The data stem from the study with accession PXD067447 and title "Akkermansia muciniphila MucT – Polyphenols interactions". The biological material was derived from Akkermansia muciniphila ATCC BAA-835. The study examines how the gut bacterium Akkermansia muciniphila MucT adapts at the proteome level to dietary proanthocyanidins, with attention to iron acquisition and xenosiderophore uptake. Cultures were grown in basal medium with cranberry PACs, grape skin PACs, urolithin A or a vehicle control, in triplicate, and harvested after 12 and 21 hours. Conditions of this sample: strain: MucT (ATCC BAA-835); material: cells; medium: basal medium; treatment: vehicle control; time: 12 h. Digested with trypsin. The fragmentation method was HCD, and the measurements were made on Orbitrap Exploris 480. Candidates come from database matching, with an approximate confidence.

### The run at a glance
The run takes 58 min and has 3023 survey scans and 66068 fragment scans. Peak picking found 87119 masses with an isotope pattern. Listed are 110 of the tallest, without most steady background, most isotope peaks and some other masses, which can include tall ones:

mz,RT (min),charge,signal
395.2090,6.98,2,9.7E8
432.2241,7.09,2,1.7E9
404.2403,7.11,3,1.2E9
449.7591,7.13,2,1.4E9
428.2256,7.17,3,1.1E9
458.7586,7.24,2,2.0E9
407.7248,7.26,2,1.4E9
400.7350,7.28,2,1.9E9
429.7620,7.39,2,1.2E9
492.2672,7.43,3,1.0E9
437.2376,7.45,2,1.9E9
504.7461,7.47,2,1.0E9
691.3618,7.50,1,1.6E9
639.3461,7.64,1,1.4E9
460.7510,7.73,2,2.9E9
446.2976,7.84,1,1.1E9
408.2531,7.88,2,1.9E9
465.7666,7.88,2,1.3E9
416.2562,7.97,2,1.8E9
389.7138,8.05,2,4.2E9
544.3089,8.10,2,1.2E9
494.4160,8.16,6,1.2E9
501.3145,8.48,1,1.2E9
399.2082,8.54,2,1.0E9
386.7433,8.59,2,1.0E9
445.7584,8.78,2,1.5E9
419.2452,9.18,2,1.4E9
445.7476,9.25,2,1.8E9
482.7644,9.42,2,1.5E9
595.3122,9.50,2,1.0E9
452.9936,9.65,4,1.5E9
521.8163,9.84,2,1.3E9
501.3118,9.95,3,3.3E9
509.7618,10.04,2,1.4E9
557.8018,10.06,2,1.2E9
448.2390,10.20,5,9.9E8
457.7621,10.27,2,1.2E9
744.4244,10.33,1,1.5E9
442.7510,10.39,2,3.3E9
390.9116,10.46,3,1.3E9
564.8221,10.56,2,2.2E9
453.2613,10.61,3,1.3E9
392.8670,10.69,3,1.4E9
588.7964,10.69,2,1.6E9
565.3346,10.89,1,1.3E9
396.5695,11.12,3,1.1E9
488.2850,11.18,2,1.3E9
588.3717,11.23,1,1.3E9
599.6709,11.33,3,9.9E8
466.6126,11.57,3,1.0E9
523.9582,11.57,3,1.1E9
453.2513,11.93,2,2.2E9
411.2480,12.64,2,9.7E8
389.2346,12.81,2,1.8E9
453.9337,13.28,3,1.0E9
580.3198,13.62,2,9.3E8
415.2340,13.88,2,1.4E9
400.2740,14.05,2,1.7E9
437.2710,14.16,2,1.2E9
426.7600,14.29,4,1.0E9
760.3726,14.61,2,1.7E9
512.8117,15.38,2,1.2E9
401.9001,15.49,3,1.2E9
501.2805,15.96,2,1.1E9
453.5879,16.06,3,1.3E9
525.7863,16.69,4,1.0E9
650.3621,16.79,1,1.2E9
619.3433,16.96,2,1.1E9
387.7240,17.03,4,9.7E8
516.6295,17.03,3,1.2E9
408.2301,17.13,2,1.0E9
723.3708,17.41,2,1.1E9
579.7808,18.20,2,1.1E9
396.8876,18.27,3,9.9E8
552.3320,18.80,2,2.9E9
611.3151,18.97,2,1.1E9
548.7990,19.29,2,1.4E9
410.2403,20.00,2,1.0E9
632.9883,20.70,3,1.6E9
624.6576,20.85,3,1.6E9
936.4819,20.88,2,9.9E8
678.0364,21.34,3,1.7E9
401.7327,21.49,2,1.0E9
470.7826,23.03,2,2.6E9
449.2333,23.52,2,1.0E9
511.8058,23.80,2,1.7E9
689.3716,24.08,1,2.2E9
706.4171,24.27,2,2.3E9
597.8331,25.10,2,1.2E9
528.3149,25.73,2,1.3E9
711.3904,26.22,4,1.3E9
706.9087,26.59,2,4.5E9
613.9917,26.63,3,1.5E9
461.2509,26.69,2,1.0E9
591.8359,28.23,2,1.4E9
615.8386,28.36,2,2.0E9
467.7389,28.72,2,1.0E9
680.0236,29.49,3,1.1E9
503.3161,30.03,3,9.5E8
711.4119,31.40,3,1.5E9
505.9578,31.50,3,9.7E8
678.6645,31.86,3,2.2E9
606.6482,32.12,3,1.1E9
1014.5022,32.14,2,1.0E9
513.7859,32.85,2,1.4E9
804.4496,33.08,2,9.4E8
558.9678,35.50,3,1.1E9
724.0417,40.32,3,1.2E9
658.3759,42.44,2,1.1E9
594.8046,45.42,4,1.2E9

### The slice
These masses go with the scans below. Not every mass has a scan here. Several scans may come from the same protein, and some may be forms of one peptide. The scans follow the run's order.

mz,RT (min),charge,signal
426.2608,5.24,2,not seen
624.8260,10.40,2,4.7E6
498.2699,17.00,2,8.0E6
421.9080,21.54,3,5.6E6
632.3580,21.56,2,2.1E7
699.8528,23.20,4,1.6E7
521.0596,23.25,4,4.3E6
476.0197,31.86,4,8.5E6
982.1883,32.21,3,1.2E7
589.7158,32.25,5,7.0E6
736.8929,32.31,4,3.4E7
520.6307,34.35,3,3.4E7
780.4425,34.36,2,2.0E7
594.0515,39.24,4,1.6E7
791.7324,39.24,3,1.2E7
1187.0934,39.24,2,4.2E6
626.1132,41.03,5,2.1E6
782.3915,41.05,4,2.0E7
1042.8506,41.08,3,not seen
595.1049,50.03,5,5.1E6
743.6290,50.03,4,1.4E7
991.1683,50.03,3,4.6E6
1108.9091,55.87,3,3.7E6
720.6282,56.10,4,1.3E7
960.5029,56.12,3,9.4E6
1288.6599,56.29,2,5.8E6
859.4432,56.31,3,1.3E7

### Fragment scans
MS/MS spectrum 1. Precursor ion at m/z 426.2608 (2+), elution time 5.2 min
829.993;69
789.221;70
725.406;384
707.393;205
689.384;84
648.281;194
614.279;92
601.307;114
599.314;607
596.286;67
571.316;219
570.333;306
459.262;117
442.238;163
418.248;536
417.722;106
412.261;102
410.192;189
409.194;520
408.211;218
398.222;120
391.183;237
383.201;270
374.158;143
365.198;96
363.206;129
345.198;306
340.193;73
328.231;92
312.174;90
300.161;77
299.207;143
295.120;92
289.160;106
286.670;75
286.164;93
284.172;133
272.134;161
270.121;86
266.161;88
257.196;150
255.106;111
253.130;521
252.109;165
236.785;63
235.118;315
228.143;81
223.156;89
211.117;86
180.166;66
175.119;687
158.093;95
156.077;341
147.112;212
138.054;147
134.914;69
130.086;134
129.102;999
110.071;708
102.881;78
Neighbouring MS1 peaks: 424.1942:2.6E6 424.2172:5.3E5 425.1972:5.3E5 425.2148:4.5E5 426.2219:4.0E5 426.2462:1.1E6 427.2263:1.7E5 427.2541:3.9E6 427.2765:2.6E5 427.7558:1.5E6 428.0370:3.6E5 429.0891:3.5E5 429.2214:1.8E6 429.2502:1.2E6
What each peak is: no assignments
Assignment: not identified

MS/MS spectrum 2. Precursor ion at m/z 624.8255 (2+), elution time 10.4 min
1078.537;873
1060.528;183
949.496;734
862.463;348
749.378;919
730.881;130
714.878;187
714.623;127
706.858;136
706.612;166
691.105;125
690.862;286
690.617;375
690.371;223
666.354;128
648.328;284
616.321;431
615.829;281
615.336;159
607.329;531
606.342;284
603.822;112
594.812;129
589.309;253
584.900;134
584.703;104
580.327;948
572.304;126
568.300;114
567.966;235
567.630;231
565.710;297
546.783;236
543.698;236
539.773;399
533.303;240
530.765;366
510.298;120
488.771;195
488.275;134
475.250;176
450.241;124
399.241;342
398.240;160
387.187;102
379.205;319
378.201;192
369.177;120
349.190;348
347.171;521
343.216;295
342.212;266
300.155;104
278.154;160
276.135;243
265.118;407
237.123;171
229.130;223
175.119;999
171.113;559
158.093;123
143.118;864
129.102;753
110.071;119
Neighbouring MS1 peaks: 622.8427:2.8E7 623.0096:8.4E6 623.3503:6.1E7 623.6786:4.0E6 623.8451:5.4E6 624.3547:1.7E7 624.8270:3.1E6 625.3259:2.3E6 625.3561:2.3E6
What each peak is: 143.118 is a2 | 158.093 is y1-NH3 | 171.113 is b2 | 175.119 is y1 | 300.155 is b3 | 369.177 is b4-H2O | 387.187 is b4 | 475.250 is y8++ | 530.765 is y9-H2O++ | 533.303 is y4 | 539.773 is y9++ | 589.309 is y10++ | 648.328 is y5 | 749.378 is y6 | 862.463 is y7 | 949.496 is y8 | 1060.528 is y9-H2O | 1078.537 is y9
Assignment: AVESLTDEKTR 99%

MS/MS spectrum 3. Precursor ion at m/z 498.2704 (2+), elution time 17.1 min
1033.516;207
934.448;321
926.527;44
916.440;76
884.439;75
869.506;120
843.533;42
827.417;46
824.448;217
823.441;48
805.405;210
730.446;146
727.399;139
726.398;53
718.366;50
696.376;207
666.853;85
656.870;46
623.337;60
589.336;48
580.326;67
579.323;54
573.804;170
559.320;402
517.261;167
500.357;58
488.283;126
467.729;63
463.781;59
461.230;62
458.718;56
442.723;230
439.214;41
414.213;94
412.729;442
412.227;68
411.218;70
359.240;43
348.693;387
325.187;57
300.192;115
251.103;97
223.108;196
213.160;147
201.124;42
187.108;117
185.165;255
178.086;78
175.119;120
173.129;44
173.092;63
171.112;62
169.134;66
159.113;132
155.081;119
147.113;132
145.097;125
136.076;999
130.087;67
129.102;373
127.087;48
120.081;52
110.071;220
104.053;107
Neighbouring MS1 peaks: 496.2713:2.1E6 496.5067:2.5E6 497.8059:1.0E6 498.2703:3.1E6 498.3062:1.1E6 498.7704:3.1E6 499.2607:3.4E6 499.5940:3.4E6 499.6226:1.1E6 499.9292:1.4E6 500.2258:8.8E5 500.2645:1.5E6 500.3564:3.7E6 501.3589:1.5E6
What each peak is: 120.081 is immonium F | 129.102 is y1-H2O | 130.087 is y1-NH3 | 145.097 is a2 | 147.113 is y1 | 155.081 is b2-H2O | 173.092 is b2 | 412.227 is y6++ | 579.323 is y4 | 726.398 is y5 | 823.441 is y6
Assignment: TAPFFREK 90%

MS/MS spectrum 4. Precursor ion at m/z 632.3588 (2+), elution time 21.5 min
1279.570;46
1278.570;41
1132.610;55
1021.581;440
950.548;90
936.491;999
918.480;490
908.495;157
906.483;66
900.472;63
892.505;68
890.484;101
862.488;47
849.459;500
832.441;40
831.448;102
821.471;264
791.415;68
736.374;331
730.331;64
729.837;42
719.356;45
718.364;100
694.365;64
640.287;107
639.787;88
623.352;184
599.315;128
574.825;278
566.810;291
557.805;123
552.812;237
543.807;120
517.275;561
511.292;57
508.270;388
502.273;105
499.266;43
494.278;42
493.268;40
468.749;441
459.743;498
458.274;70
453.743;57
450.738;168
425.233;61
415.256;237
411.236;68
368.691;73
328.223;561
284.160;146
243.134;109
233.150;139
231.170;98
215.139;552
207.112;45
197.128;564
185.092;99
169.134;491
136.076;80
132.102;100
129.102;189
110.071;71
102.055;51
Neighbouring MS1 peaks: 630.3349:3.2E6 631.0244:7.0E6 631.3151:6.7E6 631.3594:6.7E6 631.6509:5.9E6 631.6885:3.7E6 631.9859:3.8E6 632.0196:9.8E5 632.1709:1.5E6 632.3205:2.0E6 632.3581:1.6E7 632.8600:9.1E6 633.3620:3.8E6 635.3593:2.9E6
What each peak is: 102.055 is a1 | 110.071 is immonium H | 132.102 is y1 | 169.134 is internal-PV-CO | 185.092 is internal-SP | 197.128 is internal-PV | 215.139 is a2 | 231.170 is y2 | 243.134 is b2 | 284.160 is internal-SPV | 328.223 is y3 | 368.691 is b6++ | 415.256 is y4 | 425.233 is b7++ | 459.743 is b8-H2O++ | 468.749 is b8++ | 508.270 is b9-H2O++ | 511.292 is y9++ | 517.275 is b9++ | 557.805 is b10-H2O++ | 566.810 is b10++ | 599.315 is b5 | 623.352 is precursor-H2O++ | 718.364 is b6-H2O | 736.374 is b6 | 831.448 is b7-H2O | 849.459 is b7 | 908.495 is a8 | 918.480 is b8-H2O | 936.491 is b8 | 950.548 is y8 | 1021.581 is y9 | 1132.610 is b10
Assignment: EIAERHISPVI 99%

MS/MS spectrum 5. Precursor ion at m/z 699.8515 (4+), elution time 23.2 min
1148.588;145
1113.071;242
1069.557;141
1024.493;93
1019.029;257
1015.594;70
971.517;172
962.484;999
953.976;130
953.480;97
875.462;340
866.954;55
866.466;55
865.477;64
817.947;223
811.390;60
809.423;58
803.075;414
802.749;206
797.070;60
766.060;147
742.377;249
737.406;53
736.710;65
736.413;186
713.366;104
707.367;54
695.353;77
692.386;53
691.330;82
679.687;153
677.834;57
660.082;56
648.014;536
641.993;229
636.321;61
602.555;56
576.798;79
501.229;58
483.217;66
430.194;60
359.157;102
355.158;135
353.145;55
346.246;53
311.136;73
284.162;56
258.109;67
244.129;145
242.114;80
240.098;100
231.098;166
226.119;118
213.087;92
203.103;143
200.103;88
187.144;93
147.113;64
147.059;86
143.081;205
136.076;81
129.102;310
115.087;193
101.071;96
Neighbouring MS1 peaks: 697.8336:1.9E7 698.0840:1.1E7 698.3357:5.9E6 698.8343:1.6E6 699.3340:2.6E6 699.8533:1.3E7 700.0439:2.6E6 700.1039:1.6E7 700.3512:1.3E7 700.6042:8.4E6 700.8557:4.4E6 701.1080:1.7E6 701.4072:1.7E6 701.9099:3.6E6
What each peak is: no assignments
Assignment: none found

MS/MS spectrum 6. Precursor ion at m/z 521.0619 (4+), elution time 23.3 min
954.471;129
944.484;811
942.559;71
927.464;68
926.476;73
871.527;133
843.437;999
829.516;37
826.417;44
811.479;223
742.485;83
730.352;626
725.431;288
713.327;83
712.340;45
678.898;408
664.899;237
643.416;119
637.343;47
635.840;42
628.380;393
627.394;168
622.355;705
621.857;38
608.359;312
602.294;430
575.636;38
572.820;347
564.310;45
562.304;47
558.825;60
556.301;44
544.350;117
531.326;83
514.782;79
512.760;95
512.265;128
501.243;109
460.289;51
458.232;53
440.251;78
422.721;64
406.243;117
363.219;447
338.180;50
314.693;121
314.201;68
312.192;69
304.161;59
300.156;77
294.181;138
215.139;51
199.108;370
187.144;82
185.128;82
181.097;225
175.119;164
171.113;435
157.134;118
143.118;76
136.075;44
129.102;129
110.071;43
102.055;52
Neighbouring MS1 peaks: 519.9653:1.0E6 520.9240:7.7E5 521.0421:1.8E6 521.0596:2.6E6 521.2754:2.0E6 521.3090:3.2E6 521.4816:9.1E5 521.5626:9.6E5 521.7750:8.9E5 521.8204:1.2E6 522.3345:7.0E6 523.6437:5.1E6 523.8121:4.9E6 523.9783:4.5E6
What each peak is: 102.055 is immonium E | 110.071 is immonium H | 175.119 is y1 | 314.693 is y6++ | 363.219 is y7++ | 460.289 is y4 | 531.326 is y5 | 564.310 is b10-NH3++ | 572.820 is b10++ | 622.355 is b11++ | 628.380 is y6 | 678.898 is b12++ | 725.431 is y7
Assignment: NARHERVPLAVIPPATLAR 90%
Likely also present: VAEVVGIGAVK [z=2] - 171.113 is b2 | 300.156 is b3 | 544.350 is y6 | 643.416 is y7 | 742.485 is y8 | 871.527 is y9 | 942.559 is y10

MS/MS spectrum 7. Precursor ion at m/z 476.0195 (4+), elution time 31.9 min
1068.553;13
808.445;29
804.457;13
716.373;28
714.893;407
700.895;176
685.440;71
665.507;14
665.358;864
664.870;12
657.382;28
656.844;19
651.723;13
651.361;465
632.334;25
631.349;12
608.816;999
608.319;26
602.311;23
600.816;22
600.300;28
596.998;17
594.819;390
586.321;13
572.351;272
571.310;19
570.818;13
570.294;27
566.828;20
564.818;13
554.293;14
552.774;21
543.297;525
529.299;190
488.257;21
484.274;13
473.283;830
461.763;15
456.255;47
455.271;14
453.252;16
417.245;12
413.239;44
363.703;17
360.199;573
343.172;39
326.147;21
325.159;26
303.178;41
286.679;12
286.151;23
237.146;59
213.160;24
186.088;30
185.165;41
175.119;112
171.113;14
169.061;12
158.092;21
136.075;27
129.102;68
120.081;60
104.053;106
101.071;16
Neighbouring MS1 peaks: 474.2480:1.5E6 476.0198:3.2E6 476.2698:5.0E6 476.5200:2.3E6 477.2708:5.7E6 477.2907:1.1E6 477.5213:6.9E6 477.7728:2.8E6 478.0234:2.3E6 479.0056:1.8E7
What each peak is: 101.071 is immonium Q | 104.053 is immonium M | 136.075 is immonium Y | 158.092 is a2 | 169.061 is b2-NH3 | 171.113 is internal-LG | 175.119 is y1 | 185.165 is internal-LV-CO | 186.088 is b2 | 213.160 is internal-LV | 237.146 is y4++ | 286.151 is y2-NH3 | 286.679 is y5++ | 303.178 is y2 | 325.159 is b3-NH3 | 343.172 is y3-NH3 | 360.199 is y3 | 363.703 is b6++ | 413.239 is b7++ | 453.252 is b8-NH3++ | 455.271 is b4 | 456.255 is y4-NH3 | 461.763 is b8++ | 473.283 is y4 | 543.297 is b9++ | 570.294 is b5 | 572.351 is y5 | 600.300 is b10-NH3++ | 608.816 is b10++ | 656.844 is b11-NH3++ | 665.358 is b11++ | 685.440 is y6 | 714.893 is b12++ | 808.445 is b7-NH3 | 1068.553 is b9-NH3
Assignment: NARLDRVPYMLVLGQR 99%

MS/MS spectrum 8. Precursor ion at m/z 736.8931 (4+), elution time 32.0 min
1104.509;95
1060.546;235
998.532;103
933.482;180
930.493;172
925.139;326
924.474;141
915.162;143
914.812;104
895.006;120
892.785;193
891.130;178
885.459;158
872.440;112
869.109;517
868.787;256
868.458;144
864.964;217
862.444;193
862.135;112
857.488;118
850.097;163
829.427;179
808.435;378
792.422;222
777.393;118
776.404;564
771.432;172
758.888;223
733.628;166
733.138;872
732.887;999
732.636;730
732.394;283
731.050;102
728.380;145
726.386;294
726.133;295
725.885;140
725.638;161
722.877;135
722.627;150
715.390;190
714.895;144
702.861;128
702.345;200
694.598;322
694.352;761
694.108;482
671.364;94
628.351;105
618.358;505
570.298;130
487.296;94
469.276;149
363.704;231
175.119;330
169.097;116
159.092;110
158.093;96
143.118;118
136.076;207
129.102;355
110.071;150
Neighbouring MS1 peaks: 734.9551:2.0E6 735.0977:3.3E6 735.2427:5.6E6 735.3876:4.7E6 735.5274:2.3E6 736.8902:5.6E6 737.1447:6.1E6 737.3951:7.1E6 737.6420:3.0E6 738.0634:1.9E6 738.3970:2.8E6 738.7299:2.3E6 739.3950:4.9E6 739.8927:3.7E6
Against scan 7, this peptide measures about 1043.49 Da heavier. Shared peaks include scan 7's b5, b6++, b12++ and y1. Moved by the same mass, divided by the ion's charge: that scan's y4++ to 758.888 (y14++ here), y5++ to 808.435 (y15++ here).
What each peak is: 136.076 is immonium Y | 158.093 is a2 | 175.119 is y1 | 363.704 is b6++ | 570.298 is b5 | 618.358 is y6 | 628.351 is b16+++ | 671.364 is b17+++ | 702.345 is y13++ | 714.895 is b12++ | 732.394 is precursor-H2O++++ | 732.636 is precursor-NH3++++ | 732.887 is precursor-NH3++++ isotope | 733.138 is precursor-NH3++++ 2nd isotope | 758.888 is y14++ | 771.432 is b13++ | 776.404 is b20+++ | 792.422 is y21+++ | 808.435 is y15++ | 864.964 is y16++ | 868.458 is y23+++ | 868.787 is y23+++ isotope | 891.130 is b24+++ | 930.493 is y17++ | 933.482 is y9 | 1060.546 is y19++
Assignment: NARLDRVPYMLVLGQREAEDGTVSVR 99%

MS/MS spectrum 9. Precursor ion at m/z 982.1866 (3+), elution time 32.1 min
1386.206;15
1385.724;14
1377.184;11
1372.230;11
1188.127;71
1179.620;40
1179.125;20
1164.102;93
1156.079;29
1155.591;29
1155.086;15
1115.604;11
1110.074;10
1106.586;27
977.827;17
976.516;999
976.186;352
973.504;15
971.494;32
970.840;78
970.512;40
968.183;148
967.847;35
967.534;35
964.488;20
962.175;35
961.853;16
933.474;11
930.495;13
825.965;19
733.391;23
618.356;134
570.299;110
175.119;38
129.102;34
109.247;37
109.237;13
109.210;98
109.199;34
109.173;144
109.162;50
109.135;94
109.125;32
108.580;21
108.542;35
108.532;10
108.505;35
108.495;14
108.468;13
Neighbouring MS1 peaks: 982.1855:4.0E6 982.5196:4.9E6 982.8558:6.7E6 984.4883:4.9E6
The same neutral mass as scan 8, at another charge and at about the same time. Shared peaks include scan 8's b5, y1, y6, y9 and y17++.
What each peak is: 175.119 is y1 | 570.299 is b5 | 618.356 is y6 | 733.391 is y7 | 930.495 is y17++ | 933.474 is y9 | 976.186 is precursor-H2O+++ | 976.516 is precursor-NH3+++ | 1106.586 is b19++ | 1110.074 is y20++ | 1155.086 is b20-H2O++ | 1155.591 is b20-NH3++ | 1164.102 is b20++ | 1179.125 is y21-H2O++ | 1179.620 is y21-NH3++ | 1188.127 is y21++ | 1385.724 is b25++
Assignment: NARLDRVPYMLVLGQREAEDGTVSVR 90%

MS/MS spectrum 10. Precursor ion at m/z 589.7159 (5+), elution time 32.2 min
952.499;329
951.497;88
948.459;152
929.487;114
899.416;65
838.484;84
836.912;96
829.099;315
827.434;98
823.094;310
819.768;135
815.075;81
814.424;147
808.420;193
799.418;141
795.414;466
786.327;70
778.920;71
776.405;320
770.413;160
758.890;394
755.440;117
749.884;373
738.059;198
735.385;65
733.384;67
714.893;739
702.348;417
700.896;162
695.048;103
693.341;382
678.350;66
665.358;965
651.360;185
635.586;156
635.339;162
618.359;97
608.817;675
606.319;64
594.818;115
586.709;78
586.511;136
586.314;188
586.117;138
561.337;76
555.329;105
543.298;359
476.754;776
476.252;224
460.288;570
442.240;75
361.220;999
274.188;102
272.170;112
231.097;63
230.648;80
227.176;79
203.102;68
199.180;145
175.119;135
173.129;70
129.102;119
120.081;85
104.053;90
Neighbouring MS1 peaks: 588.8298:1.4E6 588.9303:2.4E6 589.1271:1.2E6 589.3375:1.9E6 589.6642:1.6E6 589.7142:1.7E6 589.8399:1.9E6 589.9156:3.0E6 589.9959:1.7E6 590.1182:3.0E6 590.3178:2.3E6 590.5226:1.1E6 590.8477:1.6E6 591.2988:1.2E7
Same neutral mass as scan 8, at another charge and at about the same time. Recurring here: that scan's b12++, b20+++, y1, y6, y13++, y14++ and y15++.
What each peak is: 104.053 is immonium M | 175.119 is y1 | 230.648 is y4++ | 274.188 is y2 | 361.220 is y3 | 460.288 is y4 | 543.298 is b9++ | 561.337 is y5 | 586.117 is precursor-H2O^5 | 586.314 is precursor-NH3^5 | 586.511 is precursor-NH3^5 isotope | 586.709 is precursor-NH3^5 2nd isotope | 608.817 is b10++ | 618.359 is y6 | 665.358 is b11++ | 693.341 is y13-H2O++ | 695.048 is b18+++ | 702.348 is y13++ | 714.893 is b12++ | 733.384 is y7 | 738.059 is b19+++ | 749.884 is y14-H2O++ | 758.890 is y14++ | 776.405 is b20+++ | 795.414 is b21+++ | 799.418 is y15-H2O++ | 808.420 is y15++ | 829.099 is b22+++
Assignment: NARLDRVPYMLVLGQREAEDGTVSVR 99%

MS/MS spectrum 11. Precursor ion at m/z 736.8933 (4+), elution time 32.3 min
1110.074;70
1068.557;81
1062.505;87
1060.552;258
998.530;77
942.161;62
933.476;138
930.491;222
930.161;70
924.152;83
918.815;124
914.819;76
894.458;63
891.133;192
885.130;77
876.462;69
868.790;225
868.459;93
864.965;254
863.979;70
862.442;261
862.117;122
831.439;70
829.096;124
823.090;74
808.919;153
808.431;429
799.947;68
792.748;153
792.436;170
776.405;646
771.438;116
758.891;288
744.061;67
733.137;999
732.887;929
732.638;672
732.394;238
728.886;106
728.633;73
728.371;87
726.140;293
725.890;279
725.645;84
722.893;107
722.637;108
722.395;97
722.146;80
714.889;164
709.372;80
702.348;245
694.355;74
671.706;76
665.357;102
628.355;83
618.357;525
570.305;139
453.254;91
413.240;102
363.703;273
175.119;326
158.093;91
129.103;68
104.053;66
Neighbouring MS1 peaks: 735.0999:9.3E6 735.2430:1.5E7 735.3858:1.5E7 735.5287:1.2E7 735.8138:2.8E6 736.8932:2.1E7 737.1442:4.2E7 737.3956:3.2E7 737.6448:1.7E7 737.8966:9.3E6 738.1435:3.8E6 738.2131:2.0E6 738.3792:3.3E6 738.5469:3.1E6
Same precursor as scan 8 and at about the same time. Shared peaks include that scan's y13++, y14++, y15++, y16++, y17++, y19++, y21+++ and y23+++.
What each peak is: 104.053 is immonium M | 158.093 is a2 | 175.119 is y1 | 363.703 is b6++ | 413.240 is b7++ | 453.254 is b8-NH3++ | 570.305 is b5 | 618.357 is y6 | 628.355 is b16+++ | 665.357 is b11++ | 702.348 is y13++ | 709.372 is b6-NH3 | 714.889 is b12++ | 732.394 is precursor-H2O++++ | 732.638 is precursor-NH3++++ | 732.887 is precursor-NH3++++ isotope | 733.137 is precursor-NH3++++ 2nd isotope | 758.891 is y14++ | 771.438 is b13++ | 776.405 is b20+++ | 792.436 is y21+++ | 799.947 is b14++ | 808.431 is y15++ | 829.096 is b22+++ | 862.117 is b23+++ | 862.442 is y8 | 863.979 is b15++ | 864.965 is y16++ | 868.459 is y23+++ | 868.790 is y23+++ isotope | 891.133 is b24+++ | 924.152 is b25+++ | 930.491 is y17++ | 933.476 is y9 | 1060.552 is y19++ | 1062.505 is y10 | 1068.557 is b9-NH3 | 1110.074 is y20++
Assignment: NARLDRVPYMLVLGQREAEDGTVSVR 99%

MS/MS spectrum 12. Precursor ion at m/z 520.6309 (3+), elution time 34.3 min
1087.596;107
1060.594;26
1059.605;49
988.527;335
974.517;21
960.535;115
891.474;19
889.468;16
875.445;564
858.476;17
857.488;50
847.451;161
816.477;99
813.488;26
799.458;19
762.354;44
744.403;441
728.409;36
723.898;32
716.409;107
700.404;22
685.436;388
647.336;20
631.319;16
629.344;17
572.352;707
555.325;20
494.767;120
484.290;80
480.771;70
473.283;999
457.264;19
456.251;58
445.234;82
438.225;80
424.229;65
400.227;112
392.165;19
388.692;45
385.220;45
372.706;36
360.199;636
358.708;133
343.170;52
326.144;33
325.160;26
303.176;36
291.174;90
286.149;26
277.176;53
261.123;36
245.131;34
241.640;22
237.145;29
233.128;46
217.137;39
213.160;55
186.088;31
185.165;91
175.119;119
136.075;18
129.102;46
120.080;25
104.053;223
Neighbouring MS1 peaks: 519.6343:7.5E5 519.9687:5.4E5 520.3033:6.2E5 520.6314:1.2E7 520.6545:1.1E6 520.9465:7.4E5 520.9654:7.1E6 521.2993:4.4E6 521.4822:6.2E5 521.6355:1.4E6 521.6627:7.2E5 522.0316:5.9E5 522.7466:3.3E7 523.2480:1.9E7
Against scan 7, the neutral mass is about 341.18 Da lighter. Shared peaks include that scan's y1, y2, y3, y4, y4++, y5 and y6. Moved by the same mass, divided by the ion's charge: that scan's b8++ to 291.174 (b5++ here), b9++ to 372.706 (b6++ here), b10++ to 438.225 (b7++ here), b11++ to 494.767 (b8++ here).
What each peak is: 104.053 is immonium M | 136.075 is immonium Y | 175.119 is y1 | 185.165 is internal-LV-CO | 186.088 is internal-GQ | 213.160 is internal-LV | 217.137 is internal-ML-CO | 233.128 is internal-PY-CO | 237.145 is y4++ | 245.131 is internal-ML | 261.123 is internal-PY | 286.149 is y2-NH3 | 291.174 is b5++ | 303.176 is y2 | 343.170 is y3-NH3 | 360.199 is y3 | 372.706 is b6++ | 385.220 is b3 | 392.165 is internal-PYM | 400.227 is y7-NH3++ | 438.225 is b7++ | 456.251 is y4-NH3 | 473.283 is y4 | 484.290 is b4 | 494.767 is b8++ | 555.325 is y5-NH3 | 572.352 is y5 | 685.436 is y6 | 716.409 is a6 | 723.898 is y12++ | 744.403 is b6 | 816.477 is y7 | 847.451 is a7 | 875.445 is b7 | 960.535 is a8 | 988.527 is b8 | 1059.605 is a9 | 1087.596 is b9
Assignment: LDRVPYMLVLGQR 99%

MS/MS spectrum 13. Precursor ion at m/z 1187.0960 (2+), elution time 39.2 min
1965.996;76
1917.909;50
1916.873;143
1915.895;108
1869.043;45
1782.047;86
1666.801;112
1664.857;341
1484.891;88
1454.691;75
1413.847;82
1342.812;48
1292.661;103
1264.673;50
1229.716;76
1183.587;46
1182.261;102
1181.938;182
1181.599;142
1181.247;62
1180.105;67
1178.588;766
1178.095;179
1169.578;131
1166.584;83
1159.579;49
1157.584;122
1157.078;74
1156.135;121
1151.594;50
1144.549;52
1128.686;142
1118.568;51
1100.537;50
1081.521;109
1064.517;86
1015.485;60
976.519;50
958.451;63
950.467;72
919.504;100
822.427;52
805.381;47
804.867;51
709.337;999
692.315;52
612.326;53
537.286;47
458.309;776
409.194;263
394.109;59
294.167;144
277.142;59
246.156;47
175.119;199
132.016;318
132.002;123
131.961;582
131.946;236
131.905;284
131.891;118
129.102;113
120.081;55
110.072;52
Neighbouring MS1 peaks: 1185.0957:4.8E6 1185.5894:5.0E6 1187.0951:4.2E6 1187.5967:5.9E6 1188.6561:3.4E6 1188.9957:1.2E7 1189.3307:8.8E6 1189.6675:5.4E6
What each peak is: 110.072 is immonium H | 120.081 is immonium F | 175.119 is y1 | 246.156 is y2 | 277.142 is b2-NH3 | 294.167 is b2 | 409.194 is b3 | 458.309 is y4 | 537.286 is b4 | 692.315 is b6-NH3 | 709.337 is b6 | 805.381 is b7-NH3 | 822.427 is b7 | 919.504 is y8 | 950.467 is b9 | 958.451 is b17++ | 1064.517 is b19++ | 1081.521 is b10 | 1118.568 is y20++ | 1178.095 is precursor-H2O++ | 1178.588 is b11 | 1292.661 is y11 | 1454.691 is b13 | 1664.857 is y15 | 1915.895 is b17
Assignment: HRDKGDLGAMPFEQFADLVAR 99%

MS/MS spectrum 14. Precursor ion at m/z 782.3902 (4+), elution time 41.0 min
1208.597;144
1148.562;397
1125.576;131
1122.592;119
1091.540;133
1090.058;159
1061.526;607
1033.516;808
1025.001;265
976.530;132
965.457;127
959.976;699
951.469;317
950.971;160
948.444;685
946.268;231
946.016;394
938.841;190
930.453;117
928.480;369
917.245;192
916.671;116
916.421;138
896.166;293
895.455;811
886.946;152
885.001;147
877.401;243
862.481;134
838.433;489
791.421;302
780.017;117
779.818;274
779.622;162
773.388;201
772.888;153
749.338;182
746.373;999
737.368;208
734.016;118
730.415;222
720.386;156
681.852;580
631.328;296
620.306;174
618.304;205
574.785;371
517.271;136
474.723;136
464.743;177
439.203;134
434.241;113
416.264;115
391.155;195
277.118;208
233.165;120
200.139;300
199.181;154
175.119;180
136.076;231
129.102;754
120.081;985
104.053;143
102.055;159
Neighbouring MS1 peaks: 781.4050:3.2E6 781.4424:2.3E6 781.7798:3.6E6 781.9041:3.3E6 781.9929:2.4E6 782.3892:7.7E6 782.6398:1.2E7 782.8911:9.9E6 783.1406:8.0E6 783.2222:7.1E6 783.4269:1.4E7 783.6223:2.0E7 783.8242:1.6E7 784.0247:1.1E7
What each peak is: 102.055 is immonium E | 104.053 is immonium M | 120.081 is immonium F | 136.076 is immonium Y | 175.119 is y1 | 200.139 is b2 | 277.118 is internal-FE | 434.241 is b4 | 439.203 is b8++ | 464.743 is y8++ | 474.723 is b9++ | 574.785 is y10++ | 620.306 is b6 | 631.328 is y11++ | 681.852 is y12++ | 720.386 is y6 | 737.368 is y13-H2O++ | 746.373 is y13++ | 772.888 is y14-H2O++ | 773.388 is y14-H2O++ isotope | 791.421 is y7 | 838.433 is y15++ | 877.401 is b8 | 886.946 is y16-NH3++ | 895.455 is y16++ | 928.480 is y8 | 948.444 is b9 | 950.971 is y17-H2O++ | 951.469 is y17-NH3++ | 959.976 is y17++ | 1025.001 is y18-NH3++ | 1033.516 is y18++ | 1061.526 is b10 | 1090.058 is y19++ | 1091.540 is y9 | 1125.576 is y20++ | 1148.562 is y10 | 1208.597 is b11
Assignment: AKYAGEEQALFENLAETLGYHANKTAMR 99%

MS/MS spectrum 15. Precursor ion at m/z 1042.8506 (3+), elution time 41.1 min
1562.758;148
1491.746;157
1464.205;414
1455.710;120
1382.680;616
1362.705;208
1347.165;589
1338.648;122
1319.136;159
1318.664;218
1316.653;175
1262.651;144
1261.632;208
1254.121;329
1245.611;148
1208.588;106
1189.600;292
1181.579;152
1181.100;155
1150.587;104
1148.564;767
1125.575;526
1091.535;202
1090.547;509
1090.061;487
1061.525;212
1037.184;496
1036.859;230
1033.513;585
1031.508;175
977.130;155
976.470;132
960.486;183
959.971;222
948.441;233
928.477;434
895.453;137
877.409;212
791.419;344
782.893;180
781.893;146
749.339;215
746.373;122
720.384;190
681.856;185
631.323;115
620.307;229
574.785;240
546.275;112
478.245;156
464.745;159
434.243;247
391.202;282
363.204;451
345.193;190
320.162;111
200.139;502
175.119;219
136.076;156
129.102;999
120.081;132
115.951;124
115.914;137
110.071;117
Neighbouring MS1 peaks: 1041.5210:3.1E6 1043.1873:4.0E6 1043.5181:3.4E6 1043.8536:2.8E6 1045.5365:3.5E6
Same neutral mass as scan 14, in a different charge state and at about the same time. Recurring here: that scan's y11++, y12++, y13++, y16++, y17++, y18++, y19++ and y20++.
What each peak is: 110.071 is immonium H | 120.081 is immonium F | 136.076 is immonium Y | 175.119 is y1 | 200.139 is b2 | 345.193 is b3-H2O | 363.204 is b3 | 434.243 is b4 | 464.745 is y8++ | 478.245 is y4 | 546.275 is y9++ | 574.785 is y10++ | 620.307 is b6 | 631.323 is y11++ | 681.856 is y12++ | 720.384 is y6 | 746.373 is y13++ | 749.339 is b7 | 781.893 is y14++ | 782.893 is b14++ | 791.419 is y7 | 877.409 is b8 | 895.453 is y16++ | 928.477 is y8 | 948.441 is b9 | 959.971 is y17++ | 976.470 is y26+++ | 1033.513 is y18++ | 1036.859 is precursor-H2O+++ | 1037.184 is precursor-NH3+++ | 1061.525 is b10 | 1090.061 is y19++ | 1091.535 is y9 | 1125.575 is y20++ | 1148.564 is y10 | 1181.100 is y21-NH3++ | 1189.600 is y21++ | 1208.588 is b11 | 1245.611 is y22-NH3++ | 1254.121 is y22++ | 1261.632 is y11 | 1316.653 is b24-NH3++ | 1318.664 is y23++ | 1338.648 is y24-NH3++ | 1347.165 is y24++ | 1362.705 is y12 | 1382.680 is y25++ | 1455.710 is y26-NH3++ | 1464.205 is y26++ | 1491.746 is y13 | 1562.758 is y14
Assignment: AKYAGEEQALFENLAETLGYHANKTAMR 99%

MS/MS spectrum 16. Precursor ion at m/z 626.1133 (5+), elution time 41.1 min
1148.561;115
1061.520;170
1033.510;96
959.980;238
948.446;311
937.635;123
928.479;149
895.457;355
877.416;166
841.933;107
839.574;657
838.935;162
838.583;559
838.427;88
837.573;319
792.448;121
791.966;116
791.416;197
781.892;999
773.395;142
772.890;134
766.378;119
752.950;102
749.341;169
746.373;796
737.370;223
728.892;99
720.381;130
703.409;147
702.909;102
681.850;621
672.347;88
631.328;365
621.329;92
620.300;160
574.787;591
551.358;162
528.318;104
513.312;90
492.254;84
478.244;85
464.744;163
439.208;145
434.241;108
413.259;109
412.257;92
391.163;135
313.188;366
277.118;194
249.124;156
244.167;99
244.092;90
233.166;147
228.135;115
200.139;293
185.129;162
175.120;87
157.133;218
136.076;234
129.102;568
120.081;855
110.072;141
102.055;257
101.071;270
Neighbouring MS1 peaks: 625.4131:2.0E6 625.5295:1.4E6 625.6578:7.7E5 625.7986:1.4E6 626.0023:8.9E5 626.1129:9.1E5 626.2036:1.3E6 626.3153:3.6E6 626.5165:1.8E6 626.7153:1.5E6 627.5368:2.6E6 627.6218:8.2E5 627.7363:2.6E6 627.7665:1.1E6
The same neutral mass as scan 15, at another charge and at about the same time. The peaks in common include that scan's y10++, y11++, y12++, y13++, y14++, y16++, y17++ and y18++.
What each peak is: 101.071 is immonium Q | 102.055 is immonium E | 110.072 is immonium H | 120.081 is immonium F | 136.076 is immonium Y | 157.133 is internal-AL-CO | 175.120 is y1 | 185.129 is internal-AL | 200.139 is b2 | 228.135 is internal-NL | 244.092 is internal-EN | 249.124 is internal-FE-CO | 277.118 is internal-FE | 313.188 is internal-QAL | 391.163 is internal-FEN | 434.241 is b4 | 439.208 is b8++ | 464.744 is y8++ | 478.244 is y4 | 574.787 is y10++ | 620.300 is b6 | 631.328 is y11++ | 681.850 is y12++ | 720.381 is y6 | 737.370 is y13-H2O++ | 746.373 is y13++ | 749.341 is b7 | 772.890 is y14-H2O++ | 773.395 is y14-H2O++ isotope | 781.892 is y14++ | 791.416 is y7 | 838.427 is y15++ | 838.935 is y15++ isotope | 877.416 is b8 | 895.457 is y16++ | 928.479 is y8 | 948.446 is b9 | 959.980 is y17++ | 1033.510 is y18++ | 1061.520 is b10 | 1148.561 is y10
Assignment: AKYAGEEQALFENLAETLGYHANKTAMR 99%

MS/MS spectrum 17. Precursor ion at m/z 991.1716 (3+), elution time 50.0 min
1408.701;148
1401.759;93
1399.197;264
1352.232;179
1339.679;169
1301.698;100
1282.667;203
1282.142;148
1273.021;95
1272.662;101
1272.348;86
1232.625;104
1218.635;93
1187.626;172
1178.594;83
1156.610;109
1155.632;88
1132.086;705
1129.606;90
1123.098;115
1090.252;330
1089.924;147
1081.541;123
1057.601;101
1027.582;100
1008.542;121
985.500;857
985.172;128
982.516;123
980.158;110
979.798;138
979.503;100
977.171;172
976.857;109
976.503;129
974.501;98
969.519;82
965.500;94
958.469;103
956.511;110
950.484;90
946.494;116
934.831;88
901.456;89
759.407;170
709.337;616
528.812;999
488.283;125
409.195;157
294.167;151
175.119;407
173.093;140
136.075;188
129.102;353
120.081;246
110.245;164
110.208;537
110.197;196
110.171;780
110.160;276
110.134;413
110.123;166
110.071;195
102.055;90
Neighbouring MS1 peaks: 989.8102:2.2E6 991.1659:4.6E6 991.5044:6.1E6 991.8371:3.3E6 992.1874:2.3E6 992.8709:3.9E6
Compared with scan 13, this peptide measures about 598.32 Da heavier. The peaks in common include that scan's b2, b3, b6, b9 and y1.
What each peak is: 102.055 is immonium E | 110.071 is immonium H | 120.081 is immonium F | 175.119 is y1 | 294.167 is b2 | 409.195 is b3 | 488.283 is y4 | 528.812 is y9++ | 709.337 is b6 | 759.407 is y13++ | 950.484 is b9 | 985.172 is precursor-H2O+++ | 985.500 is precursor-NH3+++ | 1132.086 is y20++ | 1282.142 is y23++ | 1339.679 is y24++ | 1399.197 is b25++ | 1408.701 is y25-H2O++
Assignment: HRDKGDLGAMPFEQFADLVAREIAER 90%

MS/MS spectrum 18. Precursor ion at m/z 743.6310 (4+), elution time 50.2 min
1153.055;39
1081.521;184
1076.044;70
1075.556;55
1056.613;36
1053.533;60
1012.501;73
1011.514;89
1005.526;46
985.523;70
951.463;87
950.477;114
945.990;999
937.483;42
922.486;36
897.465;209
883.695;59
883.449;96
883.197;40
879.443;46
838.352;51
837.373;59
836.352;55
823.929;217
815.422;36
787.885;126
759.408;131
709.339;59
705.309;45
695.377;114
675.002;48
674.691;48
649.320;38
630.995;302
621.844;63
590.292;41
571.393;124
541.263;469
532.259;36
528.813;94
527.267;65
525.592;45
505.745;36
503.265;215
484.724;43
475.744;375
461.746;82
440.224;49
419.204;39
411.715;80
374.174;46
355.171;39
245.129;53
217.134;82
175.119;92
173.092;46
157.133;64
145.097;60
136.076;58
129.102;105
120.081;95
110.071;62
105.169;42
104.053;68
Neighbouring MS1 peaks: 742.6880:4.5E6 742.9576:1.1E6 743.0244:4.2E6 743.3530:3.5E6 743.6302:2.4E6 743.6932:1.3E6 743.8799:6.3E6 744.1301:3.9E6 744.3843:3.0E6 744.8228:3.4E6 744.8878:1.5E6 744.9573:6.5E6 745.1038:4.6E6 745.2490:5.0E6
Same neutral mass as scan 17, at another charge and at about the same time. Shared peaks include that scan's b6, b9, y1, y9++ and y13++.
What each peak is: 104.053 is immonium M | 110.071 is immonium H | 120.081 is immonium F | 175.119 is y1 | 217.134 is internal-PF-CO | 245.129 is internal-PF | 355.171 is b6++ | 374.174 is internal-PFE | 411.715 is b7++ | 440.224 is b8++ | 475.744 is b9++ | 528.813 is y9++ | 532.259 is b10-H2O++ | 541.263 is b10++ | 621.844 is y11++ | 630.995 is y16+++ | 695.377 is y12++ | 709.339 is b6 | 759.408 is y13++ | 815.422 is y14-NH3++ | 823.929 is y14++ | 879.443 is b8 | 897.465 is y15++ | 922.486 is a9 | 937.483 is y16-NH3++ | 945.990 is y16++ | 950.477 is b9 | 1011.514 is y17++ | 1053.533 is a10 | 1056.613 is y9 | 1081.521 is b10
Assignment: HRDKGDLGAMPFEQFADLVAREIAER 90%

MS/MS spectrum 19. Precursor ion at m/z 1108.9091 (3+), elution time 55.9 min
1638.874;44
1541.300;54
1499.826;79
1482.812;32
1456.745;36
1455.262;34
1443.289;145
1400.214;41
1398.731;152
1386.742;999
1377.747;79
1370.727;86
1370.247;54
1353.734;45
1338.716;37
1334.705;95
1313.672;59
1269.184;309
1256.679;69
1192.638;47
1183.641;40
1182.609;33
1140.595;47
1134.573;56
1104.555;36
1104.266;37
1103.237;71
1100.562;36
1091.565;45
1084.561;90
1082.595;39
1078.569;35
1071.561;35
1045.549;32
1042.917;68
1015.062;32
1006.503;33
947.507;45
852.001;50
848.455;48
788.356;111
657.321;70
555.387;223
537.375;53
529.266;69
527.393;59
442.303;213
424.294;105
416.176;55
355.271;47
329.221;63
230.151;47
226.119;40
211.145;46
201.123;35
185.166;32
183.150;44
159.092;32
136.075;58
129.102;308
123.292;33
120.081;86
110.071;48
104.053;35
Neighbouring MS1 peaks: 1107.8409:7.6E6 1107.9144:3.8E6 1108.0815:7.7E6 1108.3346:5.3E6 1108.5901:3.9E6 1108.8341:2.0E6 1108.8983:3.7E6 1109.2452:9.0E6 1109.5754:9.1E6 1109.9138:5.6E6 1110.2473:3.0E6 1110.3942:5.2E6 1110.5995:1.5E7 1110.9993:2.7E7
What each peak is: 104.053 is immonium M | 110.071 is immonium H | 120.081 is immonium F | 226.119 is b2-H2O | 416.176 is b4 | 529.266 is b5 | 657.321 is b7 | 788.356 is b8 | 852.001 is y15++ | 1082.595 is y19++ | 1103.237 is precursor-NH3+++ | 1269.184 is y22++ | 1334.705 is y23++ | 1398.731 is y25++ | 1455.262 is y26++ | 1541.300 is y28++
Assignment: DKGDLGAMPFEQFADLVAREIAERHISPVI 60%

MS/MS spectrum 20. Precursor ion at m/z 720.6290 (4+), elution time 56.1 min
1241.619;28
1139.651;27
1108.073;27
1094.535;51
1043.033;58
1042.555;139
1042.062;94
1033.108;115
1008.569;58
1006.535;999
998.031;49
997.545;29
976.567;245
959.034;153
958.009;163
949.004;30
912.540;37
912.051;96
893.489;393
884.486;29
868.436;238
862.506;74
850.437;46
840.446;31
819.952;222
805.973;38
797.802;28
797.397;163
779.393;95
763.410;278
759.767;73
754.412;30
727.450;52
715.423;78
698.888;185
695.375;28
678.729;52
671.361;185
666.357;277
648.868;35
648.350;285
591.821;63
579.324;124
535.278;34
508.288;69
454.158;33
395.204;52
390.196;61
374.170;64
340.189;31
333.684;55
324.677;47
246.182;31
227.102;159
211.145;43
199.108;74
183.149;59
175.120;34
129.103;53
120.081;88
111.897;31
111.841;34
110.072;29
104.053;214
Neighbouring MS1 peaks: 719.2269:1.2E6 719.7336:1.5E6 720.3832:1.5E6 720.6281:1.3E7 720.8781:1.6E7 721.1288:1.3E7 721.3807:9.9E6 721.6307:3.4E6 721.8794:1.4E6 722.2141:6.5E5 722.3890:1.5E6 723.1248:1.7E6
What each peak is: 104.053 is immonium M | 110.072 is immonium H | 120.081 is immonium F | 175.120 is y1 | 199.108 is internal-PE-CO | 227.102 is internal-PE | 324.677 is b7-H2O++ | 333.684 is b7++ | 374.170 is internal-PEF | 390.196 is b8-H2O++ | 395.204 is b4 | 508.288 is b5 | 535.278 is y9++ | 579.324 is b6 | 591.821 is y10++ | 648.350 is b7-H2O | 666.357 is b7 | 671.361 is y17+++ | 698.888 is y12++ | 754.412 is y13-H2O++ | 763.410 is y13++ | 779.393 is b8-H2O | 797.397 is b8 | 819.952 is y14++ | 840.446 is a9 | 850.437 is b9-H2O | 868.436 is b9 | 884.486 is y15-H2O++ | 893.489 is y15++ | 949.004 is y16-H2O++ | 958.009 is y16++ | 998.031 is y17-NH3++ | 1006.535 is y17++ | 1042.062 is y18++ | 1042.555 is y18++ isotope | 1094.535 is b11
Assignment: HSGLLASMAPEFLETLLQSAAAYRFR 99%

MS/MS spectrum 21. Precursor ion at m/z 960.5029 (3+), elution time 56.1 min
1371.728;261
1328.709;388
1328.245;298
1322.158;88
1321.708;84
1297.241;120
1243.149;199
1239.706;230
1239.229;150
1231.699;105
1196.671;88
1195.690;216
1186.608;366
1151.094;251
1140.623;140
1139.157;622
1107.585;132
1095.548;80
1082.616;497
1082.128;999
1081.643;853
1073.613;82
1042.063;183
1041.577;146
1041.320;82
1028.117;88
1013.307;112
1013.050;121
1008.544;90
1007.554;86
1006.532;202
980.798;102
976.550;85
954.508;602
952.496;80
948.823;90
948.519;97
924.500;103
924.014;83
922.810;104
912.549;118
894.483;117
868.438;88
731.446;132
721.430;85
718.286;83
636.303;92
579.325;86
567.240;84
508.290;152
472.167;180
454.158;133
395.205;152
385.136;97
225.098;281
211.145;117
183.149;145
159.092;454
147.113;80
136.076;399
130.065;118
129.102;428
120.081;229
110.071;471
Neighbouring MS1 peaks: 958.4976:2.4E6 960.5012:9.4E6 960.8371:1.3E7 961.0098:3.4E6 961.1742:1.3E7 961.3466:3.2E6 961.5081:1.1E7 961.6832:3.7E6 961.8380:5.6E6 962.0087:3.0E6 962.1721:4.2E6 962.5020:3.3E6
The same neutral mass as scan 20, in a different charge state and at about the same time. The peaks in common include that scan's b4, b5, b6, b9, y17++ and y18++.
What each peak is: 110.071 is immonium H | 120.081 is immonium F | 136.076 is immonium Y | 225.098 is b2 | 395.205 is b4 | 508.290 is b5 | 579.325 is b6 | 868.438 is b9 | 954.508 is precursor-H2O+++ | 1006.532 is y17++ | 1042.063 is y18++ | 1107.585 is y19++ | 1151.094 is y20++ | 1186.608 is y21++ | 1243.149 is y22++ | 1371.728 is y25++
Assignment: HSGLLASMAPEFLETLLQSAAAYRFR 90%

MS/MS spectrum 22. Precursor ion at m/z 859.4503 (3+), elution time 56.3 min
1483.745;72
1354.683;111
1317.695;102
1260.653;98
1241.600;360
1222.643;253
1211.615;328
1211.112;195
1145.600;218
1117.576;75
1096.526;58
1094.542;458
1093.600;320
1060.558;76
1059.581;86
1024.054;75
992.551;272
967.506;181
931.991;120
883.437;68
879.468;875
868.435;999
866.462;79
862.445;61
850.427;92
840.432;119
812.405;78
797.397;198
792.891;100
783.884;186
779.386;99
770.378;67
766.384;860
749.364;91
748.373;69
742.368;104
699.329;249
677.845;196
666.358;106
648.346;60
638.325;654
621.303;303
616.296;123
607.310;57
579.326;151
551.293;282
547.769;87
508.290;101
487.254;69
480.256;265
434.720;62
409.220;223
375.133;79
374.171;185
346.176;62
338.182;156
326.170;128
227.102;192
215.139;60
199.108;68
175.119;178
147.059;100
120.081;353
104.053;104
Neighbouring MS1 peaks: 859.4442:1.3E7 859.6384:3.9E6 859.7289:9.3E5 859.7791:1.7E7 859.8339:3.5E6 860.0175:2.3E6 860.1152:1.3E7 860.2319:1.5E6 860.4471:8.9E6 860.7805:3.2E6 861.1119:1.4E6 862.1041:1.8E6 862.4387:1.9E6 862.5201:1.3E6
Relative to scan 21, this peptide measures about 303.16 Da lighter. Recurring here: scan 21's b5, b6 and b9.
What each peak is: 104.053 is immonium M | 120.081 is immonium F | 175.119 is y1 | 199.108 is internal-PE-CO | 215.139 is internal-TL | 227.102 is internal-PE | 338.182 is y2 | 374.171 is internal-PEF | 409.220 is y3 | 434.720 is b9++ | 480.256 is y4 | 487.254 is internal-PEFL | 508.290 is b5 | 547.769 is b11++ | 551.293 is y5 | 579.326 is b6 | 616.296 is internal-PEFLE | 621.303 is b12++ | 638.325 is y6 | 648.346 is b7-H2O | 666.358 is b7 | 677.845 is b13++ | 742.368 is b14++ | 748.373 is y7-H2O | 749.364 is y7-NH3 | 766.384 is y7 | 779.386 is b8-H2O | 783.884 is b15-H2O++ | 792.891 is b15++ | 797.397 is b8 | 840.432 is b16-H2O++ | 850.427 is b9-H2O | 862.445 is y8-NH3 | 868.435 is b9 | 879.468 is y8 | 992.551 is y9 | 1093.600 is y10 | 1211.615 is y23-NH3++ | 1222.643 is y11 | 1241.600 is b12 | 1354.683 is b13
Assignment: HSGLLASMAPEFLETLLQSAAAYR 99%

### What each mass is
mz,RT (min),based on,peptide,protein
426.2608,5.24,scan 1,no label,-
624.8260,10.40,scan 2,AVESLTDEKTR,Glycosyl transferase group 1 (B2UPJ7)
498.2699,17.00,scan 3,TAPFFREK,Glycosyl transferase group 1 (B2UPJ7)
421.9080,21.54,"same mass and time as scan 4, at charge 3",EIAERHISPVI,thrS
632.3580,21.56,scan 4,EIAERHISPVI,thrS
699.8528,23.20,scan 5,no label,-
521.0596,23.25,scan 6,NARHERVPLAVIPPATLAR,DUF2851 family protein (B2UR62)
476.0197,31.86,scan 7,NARLDRVPYMLVLGQR,thrS
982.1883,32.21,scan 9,NARLDRVPYMLVLGQREAEDGTVSVR,thrS
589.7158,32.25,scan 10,NARLDRVPYMLVLGQREAEDGTVSVR,thrS
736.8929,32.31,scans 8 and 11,NARLDRVPYMLVLGQREAEDGTVSVR,thrS
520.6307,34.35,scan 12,LDRVPYMLVLGQR,thrS
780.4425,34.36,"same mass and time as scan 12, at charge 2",LDRVPYMLVLGQR,thrS
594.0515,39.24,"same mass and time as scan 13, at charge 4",HRDKGDLGAMPFEQFADLVAR,thrS
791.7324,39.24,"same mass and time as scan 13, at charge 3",HRDKGDLGAMPFEQFADLVAR,thrS
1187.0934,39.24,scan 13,HRDKGDLGAMPFEQFADLVAR,thrS
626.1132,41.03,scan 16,AKYAGEEQALFENLAETLGYHANKTAMR,DUF2851 family protein (B2UR62)
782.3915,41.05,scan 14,AKYAGEEQALFENLAETLGYHANKTAMR,DUF2851 family protein (B2UR62)
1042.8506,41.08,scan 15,AKYAGEEQALFENLAETLGYHANKTAMR,DUF2851 family protein (B2UR62)
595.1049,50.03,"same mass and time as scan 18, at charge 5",HRDKGDLGAMPFEQFADLVAREIAER,thrS
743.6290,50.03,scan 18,HRDKGDLGAMPFEQFADLVAREIAER,thrS
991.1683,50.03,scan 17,HRDKGDLGAMPFEQFADLVAREIAER,thrS
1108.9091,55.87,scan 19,DKGDLGAMPFEQFADLVAREIAERHISPVI (uncertain),"thrS, if the peptide is right"
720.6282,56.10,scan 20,HSGLLASMAPEFLETLLQSAAAYRFR,DUF2851 family protein (B2UR62)
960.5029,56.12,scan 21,HSGLLASMAPEFLETLLQSAAAYRFR,DUF2851 family protein (B2UR62)
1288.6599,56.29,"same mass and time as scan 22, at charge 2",HSGLLASMAPEFLETLLQSAAAYR,DUF2851 family protein (B2UR62)
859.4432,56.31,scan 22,HSGLLASMAPEFLETLLQSAAAYR,DUF2851 family protein (B2UR62)

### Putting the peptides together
- Scans 2 and 3: 2 peptides of Glycosyl transferase group 1 (Amuc_0637, B2UPJ7). These scans cover residues 183-190 and 324-334 of its 386 residues.
- Scans 4, 7, 8, 9, 10, 11, 12, 13, 17 and 18: 6 peptides of Threonine--tRNA ligase (thrS, B2UMJ4). These scans cover residues 573-630 of its 630 residues. Scan 19 may belong here too.
- Scans 6, 14, 15, 16, 20, 21 and 22: 4 peptides of DUF2851 family protein (Amuc_1121, B2UR62). These scans cover residues 135-153, 169-194 and 204-231 of its 457 residues.